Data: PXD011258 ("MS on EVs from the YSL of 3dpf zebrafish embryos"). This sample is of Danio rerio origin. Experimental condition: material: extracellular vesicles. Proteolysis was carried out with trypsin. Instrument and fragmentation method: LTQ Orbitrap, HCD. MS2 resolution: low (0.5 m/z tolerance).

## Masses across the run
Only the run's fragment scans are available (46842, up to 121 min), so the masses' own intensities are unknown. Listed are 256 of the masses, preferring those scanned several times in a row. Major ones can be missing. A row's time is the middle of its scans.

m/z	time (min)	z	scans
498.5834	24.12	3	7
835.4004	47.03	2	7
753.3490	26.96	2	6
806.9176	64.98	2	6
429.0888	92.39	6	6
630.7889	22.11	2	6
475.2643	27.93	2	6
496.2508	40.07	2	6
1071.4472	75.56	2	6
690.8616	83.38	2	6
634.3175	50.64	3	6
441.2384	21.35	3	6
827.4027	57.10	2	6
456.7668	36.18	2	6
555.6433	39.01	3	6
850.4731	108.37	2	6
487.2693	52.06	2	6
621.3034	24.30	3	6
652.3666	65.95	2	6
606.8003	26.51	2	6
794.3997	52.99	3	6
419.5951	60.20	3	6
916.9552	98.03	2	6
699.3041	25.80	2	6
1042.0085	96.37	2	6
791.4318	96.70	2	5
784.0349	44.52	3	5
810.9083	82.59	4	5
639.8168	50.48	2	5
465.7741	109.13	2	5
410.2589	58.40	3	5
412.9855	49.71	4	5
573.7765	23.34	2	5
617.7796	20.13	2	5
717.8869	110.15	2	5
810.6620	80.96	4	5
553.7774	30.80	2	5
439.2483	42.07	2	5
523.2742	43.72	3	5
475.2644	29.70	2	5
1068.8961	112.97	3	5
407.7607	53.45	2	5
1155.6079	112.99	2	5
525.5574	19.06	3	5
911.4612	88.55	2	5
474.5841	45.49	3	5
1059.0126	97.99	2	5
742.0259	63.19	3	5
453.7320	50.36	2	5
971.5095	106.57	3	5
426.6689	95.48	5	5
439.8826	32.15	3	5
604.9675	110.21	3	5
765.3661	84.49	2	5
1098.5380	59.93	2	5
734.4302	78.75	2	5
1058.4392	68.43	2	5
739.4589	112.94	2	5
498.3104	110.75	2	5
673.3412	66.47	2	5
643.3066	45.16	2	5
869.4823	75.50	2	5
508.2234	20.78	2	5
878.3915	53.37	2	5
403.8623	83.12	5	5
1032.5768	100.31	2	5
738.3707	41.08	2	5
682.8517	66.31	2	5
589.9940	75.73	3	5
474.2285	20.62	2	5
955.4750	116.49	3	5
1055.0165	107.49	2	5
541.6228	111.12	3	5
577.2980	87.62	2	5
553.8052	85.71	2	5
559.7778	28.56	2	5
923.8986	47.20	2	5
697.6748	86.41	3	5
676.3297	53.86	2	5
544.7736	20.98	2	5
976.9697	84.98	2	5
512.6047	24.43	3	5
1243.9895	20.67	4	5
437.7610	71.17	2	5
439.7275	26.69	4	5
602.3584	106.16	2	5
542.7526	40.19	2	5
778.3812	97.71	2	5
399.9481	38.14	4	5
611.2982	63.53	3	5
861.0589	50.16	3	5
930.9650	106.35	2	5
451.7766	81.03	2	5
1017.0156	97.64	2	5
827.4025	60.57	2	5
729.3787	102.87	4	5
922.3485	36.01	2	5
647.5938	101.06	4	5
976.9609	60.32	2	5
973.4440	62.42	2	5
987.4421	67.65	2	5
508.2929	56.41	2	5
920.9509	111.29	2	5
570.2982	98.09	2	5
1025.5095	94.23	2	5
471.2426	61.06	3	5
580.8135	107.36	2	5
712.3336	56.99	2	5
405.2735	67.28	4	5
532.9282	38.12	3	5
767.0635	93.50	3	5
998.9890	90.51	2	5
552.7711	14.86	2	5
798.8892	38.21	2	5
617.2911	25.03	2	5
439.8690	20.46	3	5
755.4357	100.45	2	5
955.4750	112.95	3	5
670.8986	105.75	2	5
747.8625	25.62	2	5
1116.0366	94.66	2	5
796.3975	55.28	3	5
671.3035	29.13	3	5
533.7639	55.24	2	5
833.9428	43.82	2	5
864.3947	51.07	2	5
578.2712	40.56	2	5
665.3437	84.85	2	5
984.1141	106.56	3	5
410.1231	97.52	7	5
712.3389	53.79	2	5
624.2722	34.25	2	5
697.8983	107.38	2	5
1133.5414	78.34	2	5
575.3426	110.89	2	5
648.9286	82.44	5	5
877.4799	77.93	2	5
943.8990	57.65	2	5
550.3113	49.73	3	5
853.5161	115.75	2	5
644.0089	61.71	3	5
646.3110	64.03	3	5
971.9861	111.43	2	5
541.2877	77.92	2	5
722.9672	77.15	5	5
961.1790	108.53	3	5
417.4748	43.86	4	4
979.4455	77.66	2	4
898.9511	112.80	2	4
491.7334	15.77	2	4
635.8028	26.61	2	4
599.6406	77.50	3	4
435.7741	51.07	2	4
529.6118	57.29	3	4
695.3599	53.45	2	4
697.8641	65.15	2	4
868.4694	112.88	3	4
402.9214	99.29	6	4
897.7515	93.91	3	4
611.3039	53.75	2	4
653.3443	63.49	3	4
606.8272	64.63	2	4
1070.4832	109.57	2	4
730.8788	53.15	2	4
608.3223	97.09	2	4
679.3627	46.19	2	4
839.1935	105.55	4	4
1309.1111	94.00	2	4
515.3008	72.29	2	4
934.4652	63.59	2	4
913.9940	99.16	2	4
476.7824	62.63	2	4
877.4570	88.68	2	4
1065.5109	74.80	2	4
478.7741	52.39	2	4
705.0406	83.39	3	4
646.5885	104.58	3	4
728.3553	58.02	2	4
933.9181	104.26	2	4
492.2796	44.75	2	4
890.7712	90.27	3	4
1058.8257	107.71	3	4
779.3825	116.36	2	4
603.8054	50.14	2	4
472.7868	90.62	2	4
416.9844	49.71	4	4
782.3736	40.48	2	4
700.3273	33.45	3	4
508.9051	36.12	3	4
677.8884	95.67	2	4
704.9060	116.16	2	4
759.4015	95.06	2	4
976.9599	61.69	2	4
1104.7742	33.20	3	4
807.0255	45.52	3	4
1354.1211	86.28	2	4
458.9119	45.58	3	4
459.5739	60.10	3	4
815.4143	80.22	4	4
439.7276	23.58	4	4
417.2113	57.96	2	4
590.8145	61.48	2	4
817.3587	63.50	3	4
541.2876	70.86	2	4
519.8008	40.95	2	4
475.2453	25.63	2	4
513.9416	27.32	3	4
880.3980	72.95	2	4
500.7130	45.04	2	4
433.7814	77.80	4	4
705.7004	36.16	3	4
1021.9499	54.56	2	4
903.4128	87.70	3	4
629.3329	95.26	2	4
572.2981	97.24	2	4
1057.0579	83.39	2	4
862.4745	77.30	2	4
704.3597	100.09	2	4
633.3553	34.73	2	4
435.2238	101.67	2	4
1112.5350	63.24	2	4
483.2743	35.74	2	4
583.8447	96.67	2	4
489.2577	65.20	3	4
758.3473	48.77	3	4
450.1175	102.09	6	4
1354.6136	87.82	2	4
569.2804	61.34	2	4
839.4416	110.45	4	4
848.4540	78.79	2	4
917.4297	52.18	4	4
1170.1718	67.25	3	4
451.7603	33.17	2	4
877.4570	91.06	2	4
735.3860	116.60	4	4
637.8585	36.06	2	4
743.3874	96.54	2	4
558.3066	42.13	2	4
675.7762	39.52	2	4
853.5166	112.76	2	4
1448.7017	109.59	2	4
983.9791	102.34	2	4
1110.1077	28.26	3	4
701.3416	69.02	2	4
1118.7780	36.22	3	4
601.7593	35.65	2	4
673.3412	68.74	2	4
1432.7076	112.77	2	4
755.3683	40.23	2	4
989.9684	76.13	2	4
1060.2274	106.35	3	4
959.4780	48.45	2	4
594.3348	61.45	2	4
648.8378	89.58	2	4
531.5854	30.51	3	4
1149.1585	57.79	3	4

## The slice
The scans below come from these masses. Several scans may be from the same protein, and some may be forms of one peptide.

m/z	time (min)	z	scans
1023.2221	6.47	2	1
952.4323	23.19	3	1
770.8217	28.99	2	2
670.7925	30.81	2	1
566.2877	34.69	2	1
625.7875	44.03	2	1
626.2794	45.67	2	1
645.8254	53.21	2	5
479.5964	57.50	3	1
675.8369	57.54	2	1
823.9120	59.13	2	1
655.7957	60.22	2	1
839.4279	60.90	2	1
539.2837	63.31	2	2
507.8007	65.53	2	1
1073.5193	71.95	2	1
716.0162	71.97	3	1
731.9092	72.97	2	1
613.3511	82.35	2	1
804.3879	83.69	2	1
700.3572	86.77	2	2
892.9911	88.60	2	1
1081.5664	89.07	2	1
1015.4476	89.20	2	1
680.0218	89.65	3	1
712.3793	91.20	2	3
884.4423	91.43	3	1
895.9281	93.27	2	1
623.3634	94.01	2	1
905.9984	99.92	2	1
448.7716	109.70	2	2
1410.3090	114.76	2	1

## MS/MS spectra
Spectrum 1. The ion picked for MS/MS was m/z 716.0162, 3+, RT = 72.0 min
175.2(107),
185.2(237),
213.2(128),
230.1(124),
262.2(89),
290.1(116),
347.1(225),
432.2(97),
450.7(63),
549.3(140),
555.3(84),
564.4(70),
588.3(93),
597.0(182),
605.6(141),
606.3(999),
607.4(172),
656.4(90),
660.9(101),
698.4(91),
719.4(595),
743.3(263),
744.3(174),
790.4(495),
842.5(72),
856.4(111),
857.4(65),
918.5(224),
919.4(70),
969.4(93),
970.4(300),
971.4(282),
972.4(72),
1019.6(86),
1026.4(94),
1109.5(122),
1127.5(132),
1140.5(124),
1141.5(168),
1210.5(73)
Peptide candidates:
1. LVFDHQNDGTTQALGTC[+57.0215]LR	near certain, 99%
Annotated peaks: {"175.2": "y(1)", "185.2": "a(2)", "213.2": "b(2)", "549.3": "y(4)", "555.3": "b(10)-H2O^2+", "564.4": "b(10)^2+", "588.3": "y(5)-H2O", "606.3": "y(5)", "607.4": "y(5) isotope", "719.4": "y(6)", "790.4": "y(7)", "918.5": "y(8)", "919.4": "y(8) isotope", "969.4": "b(8)", "1019.6": "y(9)", "1026.4": "b(9)", "1109.5": "b(10)-H2O", "1127.5": "b(10)", "1210.5": "b(11)-H2O"}

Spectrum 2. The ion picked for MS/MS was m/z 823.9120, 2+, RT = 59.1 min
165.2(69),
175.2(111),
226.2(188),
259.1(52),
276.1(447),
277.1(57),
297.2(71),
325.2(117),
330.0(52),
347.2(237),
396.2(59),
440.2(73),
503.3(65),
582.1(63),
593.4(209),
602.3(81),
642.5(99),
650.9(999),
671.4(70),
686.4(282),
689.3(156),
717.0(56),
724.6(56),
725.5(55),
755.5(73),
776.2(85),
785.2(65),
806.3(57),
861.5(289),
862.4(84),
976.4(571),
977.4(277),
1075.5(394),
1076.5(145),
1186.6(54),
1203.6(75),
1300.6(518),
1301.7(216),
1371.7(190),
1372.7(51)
Peptide candidates:
1. FQAPQVN[+0.9840]GDSVQTVR	very likely, 95%
Annotated peaks: {"175.2": "y(1)", "259.1": "b(2)-NH3", "276.1": "b(2)", "330.0": "b(3)-NH3", "347.2": "b(3)", "503.3": "y(4)", "593.4": "y(11)-H2O^2+", "602.3": "y(5) or y(11)^2+", "650.9": "y(12)^2+", "686.4": "y(13)^2+", "689.3": "y(6)", "861.5": "y(8)", "862.4": "y(8) isotope", "976.4": "y(9)", "977.4": "y(9) isotope", "1075.5": "y(10)", "1076.5": "y(10) isotope", "1186.6": "y(11)-NH3", "1203.6": "y(11)", "1300.6": "y(12)", "1301.7": "y(12) isotope", "1371.7": "y(13)", "1372.7": "y(13) isotope"}

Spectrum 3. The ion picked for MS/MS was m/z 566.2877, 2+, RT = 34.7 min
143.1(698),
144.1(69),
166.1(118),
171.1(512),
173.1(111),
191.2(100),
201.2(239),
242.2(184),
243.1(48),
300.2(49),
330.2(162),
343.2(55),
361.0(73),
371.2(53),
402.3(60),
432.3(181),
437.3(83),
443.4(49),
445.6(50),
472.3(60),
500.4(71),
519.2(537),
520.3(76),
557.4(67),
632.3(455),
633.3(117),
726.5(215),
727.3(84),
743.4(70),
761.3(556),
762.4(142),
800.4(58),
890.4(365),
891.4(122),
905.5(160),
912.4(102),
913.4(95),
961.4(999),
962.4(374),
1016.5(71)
Peptide candidates:
1. AVAEELSAE[+57.0215]R	likely, 75%
Annotated peaks: {"143.1": "a(2)", "171.1": "b(2)", "242.2": "b(3)", "361.0": "y(2)", "371.2": "b(4)", "432.3": "y(3)", "445.6": "y(7)^2+", "500.4": "b(5)", "519.2": "y(4)", "520.3": "y(4) isotope", "557.4": "parent-H2O^2+", "632.3": "y(5)", "633.3": "y(5) isotope", "761.3": "y(6)", "762.4": "y(6) isotope", "890.4": "y(7)", "891.4": "y(7) isotope", "961.4": "y(8)", "962.4": "y(8) isotope"}

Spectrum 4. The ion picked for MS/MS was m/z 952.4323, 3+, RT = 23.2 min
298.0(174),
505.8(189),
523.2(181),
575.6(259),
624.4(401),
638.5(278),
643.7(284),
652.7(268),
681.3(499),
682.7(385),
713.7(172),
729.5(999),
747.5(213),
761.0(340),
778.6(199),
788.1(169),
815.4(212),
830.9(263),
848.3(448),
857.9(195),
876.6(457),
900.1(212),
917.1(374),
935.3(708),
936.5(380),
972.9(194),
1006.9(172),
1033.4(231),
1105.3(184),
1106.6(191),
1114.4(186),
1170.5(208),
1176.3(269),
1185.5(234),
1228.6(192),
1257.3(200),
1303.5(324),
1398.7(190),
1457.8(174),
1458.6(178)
Peptide candidates:
1. TGAP[+15.9949]GSP[+15.9949]GERGDP[+15.9949]GNPGPTGISGSSGSP[+15.9949]GQR	long shot, 35%
Annotated peaks: {"681.3": "y(15)^2+", "729.5": "y(16)^2+", "815.4": "y(18)^2+", "848.3": "y(9)", "900.1": "y(29)^3+", "935.3": "y(10)", "936.5": "y(10) isotope", "1033.4": "b(23)^2+", "1105.3": "y(12)", "1114.4": "b(12)", "1185.5": "y(25)^2+", "1228.6": "y(26)^2+", "1257.3": "y(27)^2+", "1303.5": "y(14)", "1398.7": "b(15)", "1457.8": "y(16)", "1458.6": "y(16) isotope"}

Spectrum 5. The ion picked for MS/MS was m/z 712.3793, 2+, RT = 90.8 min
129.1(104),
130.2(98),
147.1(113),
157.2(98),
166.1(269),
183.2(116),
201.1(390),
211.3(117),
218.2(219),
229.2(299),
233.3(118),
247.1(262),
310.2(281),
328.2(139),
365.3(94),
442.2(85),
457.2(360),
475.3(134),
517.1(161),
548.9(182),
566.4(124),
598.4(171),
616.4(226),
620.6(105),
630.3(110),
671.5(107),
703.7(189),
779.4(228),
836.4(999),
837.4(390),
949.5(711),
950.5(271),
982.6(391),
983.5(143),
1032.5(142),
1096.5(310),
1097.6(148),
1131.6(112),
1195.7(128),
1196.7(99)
Peptide candidates: none found

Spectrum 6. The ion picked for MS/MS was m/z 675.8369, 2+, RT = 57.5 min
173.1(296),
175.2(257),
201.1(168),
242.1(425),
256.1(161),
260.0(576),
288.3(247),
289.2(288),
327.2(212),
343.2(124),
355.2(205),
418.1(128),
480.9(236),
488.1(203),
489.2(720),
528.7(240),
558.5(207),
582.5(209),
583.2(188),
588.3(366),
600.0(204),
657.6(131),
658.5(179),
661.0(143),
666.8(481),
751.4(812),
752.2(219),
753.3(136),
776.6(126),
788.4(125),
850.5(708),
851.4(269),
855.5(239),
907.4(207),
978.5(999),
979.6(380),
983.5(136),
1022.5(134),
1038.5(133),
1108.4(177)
Peptide candidates:
1. DGSIQVYVAENR	near certain, 99%
Annotated peaks: {"173.1": "b(2)", "175.2": "y(1)", "242.1": "b(3)-H2O", "260.0": "b(3)", "289.2": "y(2)", "355.2": "b(4)-H2O", "418.1": "y(3)", "489.2": "y(4)", "583.2": "b(6)-NH3", "588.3": "y(5)", "666.8": "parent-H2O^2+", "751.4": "y(6)", "752.2": "y(6) isotope", "850.5": "y(7)", "851.4": "y(7) isotope", "978.5": "y(8)", "979.6": "y(8) isotope"}

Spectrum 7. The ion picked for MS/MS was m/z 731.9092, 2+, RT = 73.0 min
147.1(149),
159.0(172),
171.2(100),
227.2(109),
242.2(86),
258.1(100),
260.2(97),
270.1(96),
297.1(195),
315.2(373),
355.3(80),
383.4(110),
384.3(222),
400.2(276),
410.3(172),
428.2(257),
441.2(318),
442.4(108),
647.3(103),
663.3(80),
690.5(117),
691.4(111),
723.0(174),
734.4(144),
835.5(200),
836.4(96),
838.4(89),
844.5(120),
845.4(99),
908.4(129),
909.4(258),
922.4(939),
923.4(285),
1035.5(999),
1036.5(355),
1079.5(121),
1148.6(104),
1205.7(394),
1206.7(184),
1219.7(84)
Peptide candidates:
1. SAVGILSTSSSNVIK	near certain, 99%
Annotated peaks: {"147.1": "y(1)", "159.0": "b(2)", "242.2": "y(2)-H2O", "258.1": "b(3)", "260.2": "y(2)", "297.1": "b(4)-H2O", "315.2": "b(4)", "400.2": "a(5)", "410.3": "b(5)-H2O", "428.2": "b(5)", "647.3": "y(6)", "723.0": "parent-H2O^2+", "734.4": "y(7)", "835.5": "y(8)", "836.4": "y(8) isotope", "922.4": "y(9)", "923.4": "y(9) isotope", "1035.5": "y(10)", "1036.5": "y(10) isotope", "1148.6": "y(11)", "1205.7": "y(12)", "1206.7": "y(12) isotope"}

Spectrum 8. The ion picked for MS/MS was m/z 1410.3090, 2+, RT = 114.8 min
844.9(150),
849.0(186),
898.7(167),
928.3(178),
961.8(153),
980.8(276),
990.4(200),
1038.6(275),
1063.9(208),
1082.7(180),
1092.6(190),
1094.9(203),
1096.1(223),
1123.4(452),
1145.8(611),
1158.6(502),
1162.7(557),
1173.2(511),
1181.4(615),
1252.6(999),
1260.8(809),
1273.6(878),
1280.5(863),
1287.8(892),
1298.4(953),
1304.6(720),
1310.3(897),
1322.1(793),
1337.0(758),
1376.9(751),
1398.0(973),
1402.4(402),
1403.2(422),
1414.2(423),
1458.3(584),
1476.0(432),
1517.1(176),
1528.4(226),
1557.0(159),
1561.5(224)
Peptide candidates: no peptide assigned

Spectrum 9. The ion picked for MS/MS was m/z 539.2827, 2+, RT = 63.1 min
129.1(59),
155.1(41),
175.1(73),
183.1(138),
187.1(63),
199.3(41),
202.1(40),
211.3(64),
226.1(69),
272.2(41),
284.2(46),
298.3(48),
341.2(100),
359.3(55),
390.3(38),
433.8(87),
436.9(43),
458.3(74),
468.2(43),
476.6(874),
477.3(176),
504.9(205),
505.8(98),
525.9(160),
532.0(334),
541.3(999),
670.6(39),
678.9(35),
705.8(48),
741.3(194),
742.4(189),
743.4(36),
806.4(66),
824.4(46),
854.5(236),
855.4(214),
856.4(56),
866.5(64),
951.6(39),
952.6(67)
Peptide candidates: unknown

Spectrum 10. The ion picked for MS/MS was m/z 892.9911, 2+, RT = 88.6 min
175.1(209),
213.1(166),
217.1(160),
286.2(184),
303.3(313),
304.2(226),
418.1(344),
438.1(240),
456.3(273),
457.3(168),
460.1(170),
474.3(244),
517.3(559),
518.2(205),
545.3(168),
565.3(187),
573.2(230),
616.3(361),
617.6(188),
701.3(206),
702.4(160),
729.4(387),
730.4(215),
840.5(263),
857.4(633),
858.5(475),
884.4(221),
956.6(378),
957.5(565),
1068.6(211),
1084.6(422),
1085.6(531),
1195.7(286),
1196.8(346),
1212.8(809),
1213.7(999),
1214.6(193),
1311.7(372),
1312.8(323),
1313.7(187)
Peptide candidates:
1. LGSSEVQQVQLVVDGVK	near certain, 99%
Annotated peaks: {"286.2": "y(3)-NH3", "303.3": "y(3)", "418.1": "y(4)", "456.3": "b(5)-H2O", "474.3": "b(5)", "517.3": "y(5)", "518.2": "y(5) isotope", "545.3": "a(6)", "573.2": "b(6)", "616.3": "y(6)", "701.3": "b(7)", "729.4": "y(7)", "730.4": "y(7) isotope", "840.5": "y(8)-NH3", "857.4": "y(8)", "956.6": "y(9)", "1084.6": "y(10)", "1195.7": "y(11)-NH3", "1212.8": "y(11)", "1311.7": "y(12)", "1312.8": "y(12) isotope"}

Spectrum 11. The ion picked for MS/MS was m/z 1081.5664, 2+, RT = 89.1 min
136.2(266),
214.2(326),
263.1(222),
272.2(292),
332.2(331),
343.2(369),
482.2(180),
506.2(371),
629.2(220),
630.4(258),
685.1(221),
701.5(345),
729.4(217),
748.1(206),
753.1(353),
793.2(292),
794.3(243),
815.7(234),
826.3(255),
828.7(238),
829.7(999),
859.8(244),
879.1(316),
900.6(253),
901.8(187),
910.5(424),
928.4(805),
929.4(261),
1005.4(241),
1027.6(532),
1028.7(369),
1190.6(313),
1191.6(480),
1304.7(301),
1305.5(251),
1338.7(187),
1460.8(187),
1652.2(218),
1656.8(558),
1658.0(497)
Peptide candidates:
1. AAAEYPGAQLYVGGNAALIGQK	very likely, 90%
Annotated peaks: {"136.2": "imm. Y", "214.2": "b(3)", "332.2": "y(3)", "343.2": "b(4)", "506.2": "b(5)", "629.2": "y(6)", "910.5": "y(10)-H2O or y(18)^2+", "928.4": "y(10)", "929.4": "y(10) isotope", "1027.6": "y(11)", "1028.7": "y(11) isotope", "1190.6": "y(12)", "1656.8": "y(17)"}

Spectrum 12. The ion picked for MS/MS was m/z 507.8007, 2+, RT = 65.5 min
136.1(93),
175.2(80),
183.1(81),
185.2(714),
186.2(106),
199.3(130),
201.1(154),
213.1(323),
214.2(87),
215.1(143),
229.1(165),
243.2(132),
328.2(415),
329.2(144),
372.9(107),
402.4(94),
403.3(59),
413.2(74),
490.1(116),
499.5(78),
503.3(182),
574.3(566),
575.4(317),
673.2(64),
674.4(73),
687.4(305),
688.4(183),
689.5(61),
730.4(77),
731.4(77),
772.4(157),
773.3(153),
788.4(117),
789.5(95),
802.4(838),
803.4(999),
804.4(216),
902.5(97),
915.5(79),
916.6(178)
Peptide candidates:
1. VLDIATINR	near certain, 99%
Annotated peaks: {"175.2": "y(1)", "185.2": "a(2)", "213.1": "b(2)", "243.2": "y(4)-H2O^2+", "328.2": "b(3)", "402.4": "y(3)", "413.2": "a(4)", "499.5": "parent-NH3^2+", "503.3": "y(4)", "574.3": "y(5)", "687.4": "y(6)", "802.4": "y(7)", "915.5": "y(8)"}

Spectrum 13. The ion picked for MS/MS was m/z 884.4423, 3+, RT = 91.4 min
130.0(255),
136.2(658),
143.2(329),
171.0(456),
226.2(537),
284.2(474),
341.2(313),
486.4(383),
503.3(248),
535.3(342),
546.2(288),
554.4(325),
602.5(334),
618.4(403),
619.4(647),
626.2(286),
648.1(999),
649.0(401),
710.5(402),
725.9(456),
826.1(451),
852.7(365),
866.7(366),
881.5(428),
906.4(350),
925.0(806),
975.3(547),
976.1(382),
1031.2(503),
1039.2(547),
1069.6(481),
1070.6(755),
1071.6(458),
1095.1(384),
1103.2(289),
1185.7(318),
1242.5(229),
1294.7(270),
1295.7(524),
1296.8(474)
Peptide candidates:
1. VALYQQTSTYSDPQPAHEIFSLR	very likely, 90%
Annotated peaks: {"136.2": "imm. Y", "143.2": "a(2)", "171.0": "b(2)", "284.2": "b(3)", "535.3": "y(9)^2+", "554.4": "y(14)^3+", "648.1": "y(11)^2+", "975.3": "y(17)^2+", "1039.2": "y(18)^2+", "1069.6": "y(9)", "1103.2": "y(19)^2+", "1242.5": "b(11)", "1294.7": "y(11)"}

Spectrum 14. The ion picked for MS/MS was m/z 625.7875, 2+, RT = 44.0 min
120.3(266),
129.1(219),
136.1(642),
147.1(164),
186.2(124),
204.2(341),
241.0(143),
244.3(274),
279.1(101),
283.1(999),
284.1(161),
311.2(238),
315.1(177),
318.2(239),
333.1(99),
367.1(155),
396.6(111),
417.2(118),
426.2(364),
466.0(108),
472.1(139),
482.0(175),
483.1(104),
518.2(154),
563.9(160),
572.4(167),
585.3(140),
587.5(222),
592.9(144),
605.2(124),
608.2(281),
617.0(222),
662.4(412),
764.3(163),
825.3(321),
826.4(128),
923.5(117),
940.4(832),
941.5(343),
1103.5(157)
Peptide candidates:
1. FYDYGSTVNGK	near certain, 99%
Annotated peaks: {"129.1": "y(1)-H2O", "136.1": "imm. Y", "147.1": "y(1)", "186.2": "y(2)-H2O", "204.2": "y(2)", "283.1": "a(2)", "311.2": "b(2)", "318.2": "y(3)", "417.2": "y(4)", "426.2": "b(3)", "605.2": "y(6)", "617.0": "parent-H2O^2+", "662.4": "y(7)", "825.3": "y(8)", "826.4": "y(8) isotope", "923.5": "y(9)-NH3", "940.4": "y(9)", "941.5": "y(9) isotope", "1103.5": "y(10)"}

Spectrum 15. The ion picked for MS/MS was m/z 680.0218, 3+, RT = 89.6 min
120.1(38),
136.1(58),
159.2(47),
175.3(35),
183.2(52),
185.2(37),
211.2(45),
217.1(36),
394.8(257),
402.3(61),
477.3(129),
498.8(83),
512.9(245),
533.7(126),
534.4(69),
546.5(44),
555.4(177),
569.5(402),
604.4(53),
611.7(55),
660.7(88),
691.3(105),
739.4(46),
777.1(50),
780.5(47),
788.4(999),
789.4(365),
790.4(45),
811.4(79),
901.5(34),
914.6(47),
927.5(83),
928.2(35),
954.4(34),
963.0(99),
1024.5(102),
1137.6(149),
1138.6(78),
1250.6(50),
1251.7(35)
Peptide candidates:
1. IPFWIHTGNAIPSSDQVR	near certain, 99%
Annotated peaks: {"120.1": "imm. F", "159.2": "imm. W", "175.3": "y(1)", "183.2": "a(2)", "211.2": "b(2)", "394.8": "y(7)^2+", "402.3": "y(3)", "498.8": "y(14)^3+", "533.7": "b(9)^2+", "569.5": "b(10)^2+", "604.4": "y(5)", "691.3": "y(6)", "788.4": "y(7)", "789.4": "y(7) isotope", "901.5": "y(8)", "914.6": "y(16)^2+", "963.0": "y(17)^2+", "1137.6": "b(10)", "1138.6": "b(10) isotope", "1250.6": "b(11)", "1251.7": "b(11) isotope"}

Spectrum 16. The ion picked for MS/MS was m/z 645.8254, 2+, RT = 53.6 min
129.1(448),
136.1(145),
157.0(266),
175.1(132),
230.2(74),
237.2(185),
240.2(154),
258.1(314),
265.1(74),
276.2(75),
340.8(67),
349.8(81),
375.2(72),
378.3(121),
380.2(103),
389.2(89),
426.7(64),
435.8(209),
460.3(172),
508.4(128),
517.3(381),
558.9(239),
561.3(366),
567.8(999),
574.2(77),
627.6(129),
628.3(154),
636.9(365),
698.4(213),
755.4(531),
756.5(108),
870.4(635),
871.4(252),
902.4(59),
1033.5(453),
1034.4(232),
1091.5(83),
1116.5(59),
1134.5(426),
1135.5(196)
Peptide candidates:
1. [+42.0106]-LSSEDKEAIEK	very likely, 90%
Annotated peaks: {"129.1": "y(1)-H2O", "258.1": "y(2)-H2O", "276.2": "y(2)", "389.2": "y(3)", "460.3": "y(4)", "508.4": "b(9)^2+", "574.2": "b(5)", "636.9": "parent-H2O^2+", "902.4": "b(8)", "1116.5": "a(10)"}

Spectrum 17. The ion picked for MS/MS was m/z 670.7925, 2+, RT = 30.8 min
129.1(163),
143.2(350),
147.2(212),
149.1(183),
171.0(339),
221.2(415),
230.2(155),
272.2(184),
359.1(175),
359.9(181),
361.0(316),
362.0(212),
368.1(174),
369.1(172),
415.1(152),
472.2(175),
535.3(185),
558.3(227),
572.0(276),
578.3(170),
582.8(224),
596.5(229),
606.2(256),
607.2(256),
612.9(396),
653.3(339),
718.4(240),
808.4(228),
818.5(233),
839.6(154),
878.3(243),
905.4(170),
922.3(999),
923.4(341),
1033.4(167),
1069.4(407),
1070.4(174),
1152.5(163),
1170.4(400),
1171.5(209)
Peptide candidates:
1. VATFNDC[+57.0215]EDAAK	very likely, 90%
Annotated peaks: {"129.1": "y(1)-H2O", "143.2": "a(2)", "147.2": "y(1)", "171.0": "b(2)", "272.2": "b(3)", "535.3": "y(9)^2+", "808.4": "y(7) or b(7)", "905.4": "y(8)-NH3", "922.3": "y(8)", "923.4": "y(8) isotope", "1069.4": "y(9)", "1070.4": "y(9) isotope", "1152.5": "y(10)-H2O", "1170.4": "y(10)", "1171.5": "y(10) isotope"}

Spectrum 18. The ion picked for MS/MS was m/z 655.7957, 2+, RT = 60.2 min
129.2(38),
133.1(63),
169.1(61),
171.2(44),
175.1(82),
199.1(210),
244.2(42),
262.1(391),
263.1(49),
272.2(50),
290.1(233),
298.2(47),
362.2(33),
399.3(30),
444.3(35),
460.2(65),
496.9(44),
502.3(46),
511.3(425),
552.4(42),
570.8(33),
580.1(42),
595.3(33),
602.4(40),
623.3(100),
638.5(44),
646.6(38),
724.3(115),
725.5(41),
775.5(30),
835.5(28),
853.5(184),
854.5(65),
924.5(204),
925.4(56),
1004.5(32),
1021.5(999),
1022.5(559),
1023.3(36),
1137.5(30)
Peptide candidates:
1. C[+57.0215]EPAETYWVR	near certain, 99%
Annotated peaks: {"133.1": "a(1)", "175.1": "y(1)", "262.1": "a(2)", "290.1": "b(2)", "460.2": "y(3)", "502.3": "y(8)-H2O^2+", "511.3": "y(8)^2+", "623.3": "y(4)", "724.3": "y(5)", "725.5": "y(5) isotope", "835.5": "y(6)-H2O", "853.5": "y(6)", "854.5": "y(6) isotope", "924.5": "y(7)", "925.4": "y(7) isotope", "1004.5": "y(8)-NH3", "1021.5": "y(8)", "1022.5": "y(8) isotope"}

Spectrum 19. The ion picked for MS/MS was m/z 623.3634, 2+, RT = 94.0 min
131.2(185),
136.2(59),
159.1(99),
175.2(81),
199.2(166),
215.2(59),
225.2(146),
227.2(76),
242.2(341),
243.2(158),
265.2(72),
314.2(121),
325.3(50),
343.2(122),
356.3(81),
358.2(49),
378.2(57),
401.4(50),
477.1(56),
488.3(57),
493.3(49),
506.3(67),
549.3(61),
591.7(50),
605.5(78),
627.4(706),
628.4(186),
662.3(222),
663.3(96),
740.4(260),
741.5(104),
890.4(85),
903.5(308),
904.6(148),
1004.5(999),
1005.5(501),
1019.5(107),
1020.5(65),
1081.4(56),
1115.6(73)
Peptide candidates:
1. LQTYLPEIIR	near certain, 99%
Annotated peaks: {"136.2": "imm. Y", "175.2": "y(1)", "225.2": "b(2)-NH3", "242.2": "b(2)", "314.2": "y(5)^2+", "325.3": "b(3)-H2O", "343.2": "b(3)", "401.4": "y(3)", "488.3": "b(4)-H2O", "506.3": "b(4)", "627.4": "y(5)", "628.4": "y(5) isotope", "740.4": "y(6)", "741.5": "y(6) isotope", "903.5": "y(7)", "904.6": "y(7) isotope", "1004.5": "y(8)", "1005.5": "y(8) isotope", "1115.6": "y(9)-NH3"}

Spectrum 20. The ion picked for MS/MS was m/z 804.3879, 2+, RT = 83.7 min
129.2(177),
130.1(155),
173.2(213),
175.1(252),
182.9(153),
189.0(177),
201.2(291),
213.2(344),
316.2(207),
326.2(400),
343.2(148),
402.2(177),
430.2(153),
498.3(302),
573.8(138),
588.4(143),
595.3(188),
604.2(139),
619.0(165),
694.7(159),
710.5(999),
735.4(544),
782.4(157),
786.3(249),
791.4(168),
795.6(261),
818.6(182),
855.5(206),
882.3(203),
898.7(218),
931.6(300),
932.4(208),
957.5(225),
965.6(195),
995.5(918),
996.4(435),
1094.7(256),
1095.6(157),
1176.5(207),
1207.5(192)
Peptide candidates:
1. TSPDLVLM[+15.9949]GEWTSR	near certain, 99%
Annotated peaks: {"175.1": "y(1)", "189.0": "b(2)", "498.3": "y(8)^2+", "595.3": "b(6)-H2O", "710.5": "y(12)^2+", "735.4": "y(6)", "795.6": "parent-H2O^2+", "855.5": "b(8)-H2O", "882.3": "y(7)", "995.5": "y(8)", "996.4": "y(8) isotope", "1094.7": "y(9)", "1095.6": "y(9) isotope", "1207.5": "y(10)"}

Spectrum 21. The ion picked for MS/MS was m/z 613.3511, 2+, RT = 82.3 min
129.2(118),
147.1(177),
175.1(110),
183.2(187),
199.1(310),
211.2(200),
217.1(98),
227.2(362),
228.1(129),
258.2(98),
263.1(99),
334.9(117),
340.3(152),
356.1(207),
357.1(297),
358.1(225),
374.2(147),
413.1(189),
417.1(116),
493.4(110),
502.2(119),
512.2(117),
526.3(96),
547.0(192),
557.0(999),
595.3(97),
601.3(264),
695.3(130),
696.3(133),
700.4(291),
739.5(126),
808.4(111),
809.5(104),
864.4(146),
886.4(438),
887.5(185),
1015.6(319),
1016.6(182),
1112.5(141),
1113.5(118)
Peptide candidates:
1. LPEWVVQVQK	near certain, 99%
Annotated peaks: {"147.1": "y(1)", "183.2": "a(2)", "211.2": "b(2)", "340.3": "b(3)", "374.2": "y(3)", "502.2": "y(4)", "526.3": "b(4)", "557.0": "y(9)^2+", "601.3": "y(5)", "700.4": "y(6)", "886.4": "y(7)", "887.5": "y(7) isotope", "1015.6": "y(8)", "1016.6": "y(8) isotope", "1112.5": "y(9)", "1113.5": "y(9) isotope"}

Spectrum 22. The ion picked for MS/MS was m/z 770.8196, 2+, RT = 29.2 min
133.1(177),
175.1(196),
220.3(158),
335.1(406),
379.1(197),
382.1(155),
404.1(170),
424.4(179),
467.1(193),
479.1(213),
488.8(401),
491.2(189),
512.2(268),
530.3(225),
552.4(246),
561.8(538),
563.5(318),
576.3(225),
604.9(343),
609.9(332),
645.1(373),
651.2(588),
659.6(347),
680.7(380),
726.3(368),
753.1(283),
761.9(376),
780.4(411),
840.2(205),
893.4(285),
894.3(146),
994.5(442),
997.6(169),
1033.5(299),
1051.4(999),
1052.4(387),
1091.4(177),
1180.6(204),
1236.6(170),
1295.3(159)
Peptide candidates:
1. C[+57.0215]SGGQGTLEC[+57.0215]GVC[+57.0215]R	near certain, 99%
Annotated peaks: {"133.1": "a(1)", "175.1": "y(1)", "335.1": "y(2)", "491.2": "y(4)", "530.3": "b(6)-NH3", "651.2": "y(5)", "761.9": "parent-H2O^2+", "780.4": "y(6)", "893.4": "y(7)", "894.3": "y(7) isotope", "994.5": "y(8)", "1033.5": "y(9)-H2O or b(10)-NH3", "1051.4": "y(9)", "1052.4": "y(9) isotope", "1236.6": "y(11)"}

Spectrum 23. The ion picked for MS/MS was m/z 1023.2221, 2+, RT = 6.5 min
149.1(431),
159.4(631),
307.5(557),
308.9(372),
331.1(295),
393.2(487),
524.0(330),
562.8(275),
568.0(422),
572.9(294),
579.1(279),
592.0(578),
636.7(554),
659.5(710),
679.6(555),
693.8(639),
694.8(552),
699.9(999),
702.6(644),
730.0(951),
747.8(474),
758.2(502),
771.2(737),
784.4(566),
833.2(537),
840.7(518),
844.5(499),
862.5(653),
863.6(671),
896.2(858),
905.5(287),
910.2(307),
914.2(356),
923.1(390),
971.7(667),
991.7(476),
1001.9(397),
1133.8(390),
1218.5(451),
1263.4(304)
Peptide candidates: unassigned

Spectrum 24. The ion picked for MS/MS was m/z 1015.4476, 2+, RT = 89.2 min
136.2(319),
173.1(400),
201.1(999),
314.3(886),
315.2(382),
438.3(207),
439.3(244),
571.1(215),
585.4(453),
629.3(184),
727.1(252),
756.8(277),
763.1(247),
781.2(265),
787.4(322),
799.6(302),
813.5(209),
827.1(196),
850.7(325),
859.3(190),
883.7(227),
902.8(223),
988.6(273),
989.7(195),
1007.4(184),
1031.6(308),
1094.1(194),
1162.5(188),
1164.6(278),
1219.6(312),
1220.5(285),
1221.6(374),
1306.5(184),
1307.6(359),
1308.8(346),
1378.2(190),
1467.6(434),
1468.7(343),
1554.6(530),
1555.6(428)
Peptide candidates:
1. SLLYSC[+57.0215]SGMEDTTFGYAK	near certain, 99%
Annotated peaks: {"136.2": "imm. Y", "173.1": "a(2)", "201.1": "b(2)", "314.3": "b(3)", "438.3": "y(4)", "585.4": "y(5)", "787.4": "y(7)", "859.3": "y(15)^2+", "1007.4": "parent-NH3^2+", "1031.6": "y(9)", "1162.5": "y(10)", "1219.6": "y(11)", "1220.5": "y(11) isotope", "1306.5": "y(12)"}

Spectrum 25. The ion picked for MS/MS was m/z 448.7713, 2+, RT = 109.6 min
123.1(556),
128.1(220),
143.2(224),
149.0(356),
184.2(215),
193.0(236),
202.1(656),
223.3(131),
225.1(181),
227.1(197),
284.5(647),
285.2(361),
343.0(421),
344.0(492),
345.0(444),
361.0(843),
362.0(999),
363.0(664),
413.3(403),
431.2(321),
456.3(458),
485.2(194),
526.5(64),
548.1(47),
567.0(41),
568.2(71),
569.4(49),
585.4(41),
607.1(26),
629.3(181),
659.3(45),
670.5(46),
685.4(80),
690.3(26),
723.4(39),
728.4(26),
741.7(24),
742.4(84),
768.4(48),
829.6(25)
Peptide candidates: no peptide assigned

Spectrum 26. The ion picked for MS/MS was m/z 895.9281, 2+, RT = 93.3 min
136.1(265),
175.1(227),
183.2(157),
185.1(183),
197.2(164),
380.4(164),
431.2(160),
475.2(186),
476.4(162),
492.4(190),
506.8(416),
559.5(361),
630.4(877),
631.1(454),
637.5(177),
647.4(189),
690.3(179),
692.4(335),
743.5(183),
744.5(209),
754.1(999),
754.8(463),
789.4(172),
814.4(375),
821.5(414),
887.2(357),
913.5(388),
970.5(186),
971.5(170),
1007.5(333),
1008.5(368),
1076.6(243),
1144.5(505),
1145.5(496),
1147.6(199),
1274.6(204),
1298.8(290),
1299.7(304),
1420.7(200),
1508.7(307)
Peptide candidates:
1. SPVSFEHWEAEVAFR	near certain, 99%
Annotated peaks: {"175.1": "y(1)", "185.1": "b(2)", "475.2": "y(4)-NH3", "492.4": "y(4)", "637.5": "y(10)^2+", "647.4": "b(6)", "692.4": "y(6)", "754.8": "y(12)^2+", "821.5": "y(7)", "887.2": "parent-H2O^2+", "970.5": "b(8)", "1007.5": "y(8)", "1144.5": "y(9)", "1299.7": "b(11)", "1420.7": "y(11)"}

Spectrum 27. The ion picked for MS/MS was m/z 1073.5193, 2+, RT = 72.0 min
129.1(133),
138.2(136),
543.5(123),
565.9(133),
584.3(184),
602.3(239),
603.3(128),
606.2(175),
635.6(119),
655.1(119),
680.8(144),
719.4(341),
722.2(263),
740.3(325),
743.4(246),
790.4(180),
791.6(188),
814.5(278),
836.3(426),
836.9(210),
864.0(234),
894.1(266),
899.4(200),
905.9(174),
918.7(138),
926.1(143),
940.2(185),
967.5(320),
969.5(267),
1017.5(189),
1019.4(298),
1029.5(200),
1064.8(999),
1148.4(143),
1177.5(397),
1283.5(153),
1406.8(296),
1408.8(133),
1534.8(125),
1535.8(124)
The same neutral mass as scan 1, at another charge and at about the same time. Recurring here: scan 1's b(8), y(5), y(6), y(7) and y(9).
Peptide candidates:
1. LVFDHQNDGTTQALGTC[+57.0215]LR	near certain, 99%
Annotated peaks: {"584.3": "a(5)", "606.2": "y(5)", "719.4": "y(6)", "740.3": "b(6)", "790.4": "y(7)", "836.9": "y(15)^2+", "894.1": "y(16)^2+", "967.5": "y(17)^2+", "969.5": "b(8)", "1019.4": "y(9)", "1064.8": "parent-H2O^2+", "1177.5": "y(11)", "1406.8": "y(13)", "1534.8": "y(14)", "1535.8": "y(14) isotope"}

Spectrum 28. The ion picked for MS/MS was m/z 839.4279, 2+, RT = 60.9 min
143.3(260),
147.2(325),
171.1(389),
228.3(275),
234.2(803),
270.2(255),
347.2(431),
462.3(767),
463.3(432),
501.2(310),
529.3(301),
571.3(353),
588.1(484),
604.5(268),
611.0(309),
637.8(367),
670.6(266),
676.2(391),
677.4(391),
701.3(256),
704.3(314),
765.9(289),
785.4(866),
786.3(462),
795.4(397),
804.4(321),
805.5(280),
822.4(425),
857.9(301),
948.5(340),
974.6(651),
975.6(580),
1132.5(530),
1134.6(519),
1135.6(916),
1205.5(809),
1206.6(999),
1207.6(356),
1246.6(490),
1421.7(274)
Peptide candidates:
1. VASSQAC[+57.0215]GLQTIDISK	near certain, 99%
Annotated peaks: {"143.3": "a(2)", "147.2": "y(1)", "171.1": "b(2)", "234.2": "y(2)", "347.2": "y(3)", "462.3": "y(4)", "704.3": "b(7)", "804.4": "y(7)", "974.6": "y(9)", "1134.6": "y(10)", "1205.5": "y(11)"}

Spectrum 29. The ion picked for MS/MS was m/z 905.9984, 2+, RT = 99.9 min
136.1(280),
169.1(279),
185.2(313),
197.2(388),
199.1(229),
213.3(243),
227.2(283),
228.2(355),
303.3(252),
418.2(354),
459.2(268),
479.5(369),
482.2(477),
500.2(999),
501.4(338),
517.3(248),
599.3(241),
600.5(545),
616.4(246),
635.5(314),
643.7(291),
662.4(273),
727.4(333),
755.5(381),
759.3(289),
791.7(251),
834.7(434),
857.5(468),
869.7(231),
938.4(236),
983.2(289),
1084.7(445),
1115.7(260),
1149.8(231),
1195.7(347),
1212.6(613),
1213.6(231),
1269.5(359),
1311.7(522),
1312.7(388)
Against scan 10, the neutral mass is about 26.01 Da heavier. Shared peaks include scan 10's y(3), y(4), y(5), y(6), y(8), y(10), y(11) and y(12). Moved by the same mass: scan 10's b(5) to 500.2, b(6) to 599.3, b(7) to 727.4.
Peptide candidates:
1. [+26.0157]-LGSSEVQQVQLVVDGVK	very likely, 85%
Annotated peaks: {"169.1": "a(2)", "197.2": "b(2)", "228.2": "y(2)-H2O", "303.3": "y(3)", "418.2": "y(4)", "482.2": "b(5)-H2O", "500.2": "b(5)", "517.3": "y(5)", "599.3": "b(6)", "616.4": "y(6)", "727.4": "b(7)", "857.5": "y(8)", "1084.7": "y(10)", "1195.7": "b(11)", "1212.6": "y(11)", "1213.6": "y(11) isotope", "1311.7": "y(12)", "1312.7": "y(12) isotope"}

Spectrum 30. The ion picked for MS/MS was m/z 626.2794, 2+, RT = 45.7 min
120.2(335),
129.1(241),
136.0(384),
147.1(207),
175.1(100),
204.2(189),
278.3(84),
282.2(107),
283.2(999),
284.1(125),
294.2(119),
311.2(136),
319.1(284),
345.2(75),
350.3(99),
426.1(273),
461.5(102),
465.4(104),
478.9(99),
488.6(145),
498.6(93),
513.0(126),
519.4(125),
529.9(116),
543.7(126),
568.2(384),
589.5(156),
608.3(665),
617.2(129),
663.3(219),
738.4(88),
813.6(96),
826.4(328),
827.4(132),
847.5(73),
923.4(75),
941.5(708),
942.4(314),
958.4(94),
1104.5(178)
Against scan 14, the neutral mass is about 0.98 Da heavier. Recurring here: scan 14's b(2), b(3), y(1) and y(2).
Peptide candidates:
1. FYDYGSTVN[+0.9840]GK	near certain, 99%
Annotated peaks: {"129.1": "y(1)-H2O", "136.0": "imm. Y", "147.1": "y(1)", "204.2": "y(2)", "283.2": "a(2)", "311.2": "b(2)", "319.1": "y(3)", "426.1": "b(3)", "519.4": "y(5)", "617.2": "parent-H2O^2+", "663.3": "y(7)", "826.4": "y(8)", "827.4": "y(8) isotope", "923.4": "y(9)-H2O", "941.5": "y(9)", "942.4": "y(9) isotope", "1104.5": "y(10)"}

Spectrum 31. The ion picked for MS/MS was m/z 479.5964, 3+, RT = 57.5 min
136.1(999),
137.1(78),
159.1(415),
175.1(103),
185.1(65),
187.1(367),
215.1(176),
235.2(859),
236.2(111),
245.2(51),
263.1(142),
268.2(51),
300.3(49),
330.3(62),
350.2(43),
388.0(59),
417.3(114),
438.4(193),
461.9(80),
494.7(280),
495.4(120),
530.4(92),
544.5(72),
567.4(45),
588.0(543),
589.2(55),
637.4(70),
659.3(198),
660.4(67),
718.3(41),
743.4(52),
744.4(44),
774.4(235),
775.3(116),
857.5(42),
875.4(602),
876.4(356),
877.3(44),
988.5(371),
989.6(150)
Peptide candidates:
1. YVSVITDEINKR	near certain, 99%
Annotated peaks: {"136.1": "imm. Y", "175.1": "y(1)", "235.2": "a(2)", "245.2": "b(2)-H2O", "263.1": "b(2)", "350.2": "b(3)", "417.3": "y(3)", "438.4": "y(7)^2+", "494.7": "y(8)^2+", "530.4": "y(4)", "544.5": "y(9)^2+", "588.0": "y(10)^2+", "637.4": "y(11)^2+", "659.3": "y(5)", "660.4": "y(5) isotope", "774.4": "y(6)", "775.3": "y(6) isotope", "857.5": "y(7)-H2O", "875.4": "y(7)", "876.4": "y(7) isotope", "988.5": "y(8)", "989.6": "y(8) isotope"}

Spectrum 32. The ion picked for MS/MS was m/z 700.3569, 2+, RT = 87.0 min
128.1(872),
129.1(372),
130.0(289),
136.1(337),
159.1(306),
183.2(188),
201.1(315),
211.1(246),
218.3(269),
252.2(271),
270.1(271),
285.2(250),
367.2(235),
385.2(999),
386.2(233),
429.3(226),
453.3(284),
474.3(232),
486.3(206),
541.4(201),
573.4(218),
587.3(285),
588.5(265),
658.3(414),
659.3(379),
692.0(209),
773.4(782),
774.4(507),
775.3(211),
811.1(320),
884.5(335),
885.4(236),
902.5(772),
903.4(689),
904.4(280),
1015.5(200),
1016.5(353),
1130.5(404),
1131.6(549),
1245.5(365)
Peptide candidates: unassigned

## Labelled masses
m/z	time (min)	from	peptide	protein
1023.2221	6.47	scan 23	unassigned	-
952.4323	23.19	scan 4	TGAP[+15.9949]GSP[+15.9949]GERGDP[+15.9949]GNPGPTGISGSSGSP[+15.9949]GQR (only a guess)	col6a4a, if the peptide is right
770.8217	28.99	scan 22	C[+57.0215]SGGQGTLEC[+57.0215]GVC[+57.0215]R	itgb1b.1
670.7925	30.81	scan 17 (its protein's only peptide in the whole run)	VATFNDC[+57.0215]EDAAK	dpm3 (rests on one peptide)
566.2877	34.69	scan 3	AVAEELSAE[+57.0215]R (uncertain)	bhmt, if the peptide is right
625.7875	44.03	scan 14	FYDYGSTVNGK	a2m3a
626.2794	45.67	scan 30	FYDYGSTVN[+0.9840]GK	a2m3a
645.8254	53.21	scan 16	[+42.0106]-LSSEDKEAIEK	hspa5
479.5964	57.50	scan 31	YVSVITDEINKR	lman1
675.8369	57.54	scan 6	DGSIQVYVAENR	itgb1b.1
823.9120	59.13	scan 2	FQAPQVN[+0.9840]GDSVQTVR	a2m3a
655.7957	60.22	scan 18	C[+57.0215]EPAETYWVR	epcam
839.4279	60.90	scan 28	VASSQAC[+57.0215]GLQTIDISK	adpgk
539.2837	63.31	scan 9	unassigned	-
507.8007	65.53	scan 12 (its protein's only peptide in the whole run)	VLDIATINR	ugt5f1 (rests on one peptide)
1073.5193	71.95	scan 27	LVFDHQNDGTTQALGTC[+57.0215]LR	lman1
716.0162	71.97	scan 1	LVFDHQNDGTTQALGTC[+57.0215]LR	lman1
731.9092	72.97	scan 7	SAVGILSTSSSNVIK	itgb1b.1
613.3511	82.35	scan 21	LPEWVVQVQK	tcirg1b
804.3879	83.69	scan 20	TSPDLVLM[+15.9949]GEWTSR	ap2a1
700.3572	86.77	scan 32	unassigned	-
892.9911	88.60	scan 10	LGSSEVQQVQLVVDGVK	ckmb
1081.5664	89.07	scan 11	AAAEYPGAQLYVGGNAALIGQK	adpgk
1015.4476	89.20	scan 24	SLLYSC[+57.0215]SGMEDTTFGYAK	atp1b3a
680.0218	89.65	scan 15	IPFWIHTGNAIPSSDQVR	lman1
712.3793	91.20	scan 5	unassigned	-
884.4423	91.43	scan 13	VALYQQTSTYSDPQPAHEIFSLR	col6a4a
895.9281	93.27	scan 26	SPVSFEHWEAEVAFR	lman1
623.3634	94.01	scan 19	LQTYLPEIIR	col6a4a
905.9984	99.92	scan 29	[+26.0157]-LGSSEVQQVQLVVDGVK	ckmb
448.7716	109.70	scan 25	unassigned	-
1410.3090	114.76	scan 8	unassigned	-

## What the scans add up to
- Scans 1, 15, 26, 27 and 31: 4 peptides of Protein ERGIC-53 precursor (lman1, A0AB13A3S9). These scans cover residues 57-74, 90-104, 167-185 and 355-366 of its 503 residues.
- Scans 2, 14 and 30: 2 peptides of Pregnancy zone protein isoform X5 (a2m3a, A0A8M6YXV1). These scans cover residues 108-122 and 375-385 of its 1465 residues.
- Scans 6, 7 and 22: 3 peptides of Integrin beta (itgb1b.1, B3DIV2). These scans cover residues 348-362, 471-484 and 699-710 of its 787 residues.
- Scans 11 and 28: 2 peptides of ADP-dependent glucokinase isoform X1 (adpgk, A0AC58IVE4). These scans cover residues 145-166 and 410-425 of its 498 residues.
- Scans 13 and 19: 2 peptides of Collagen alpha-6(VI) chain (col6a4a, A0AB32TBZ3). These scans cover residues 1398-1407 and 2204-2226 of its 2574 residues. Scan 4 may belong here too.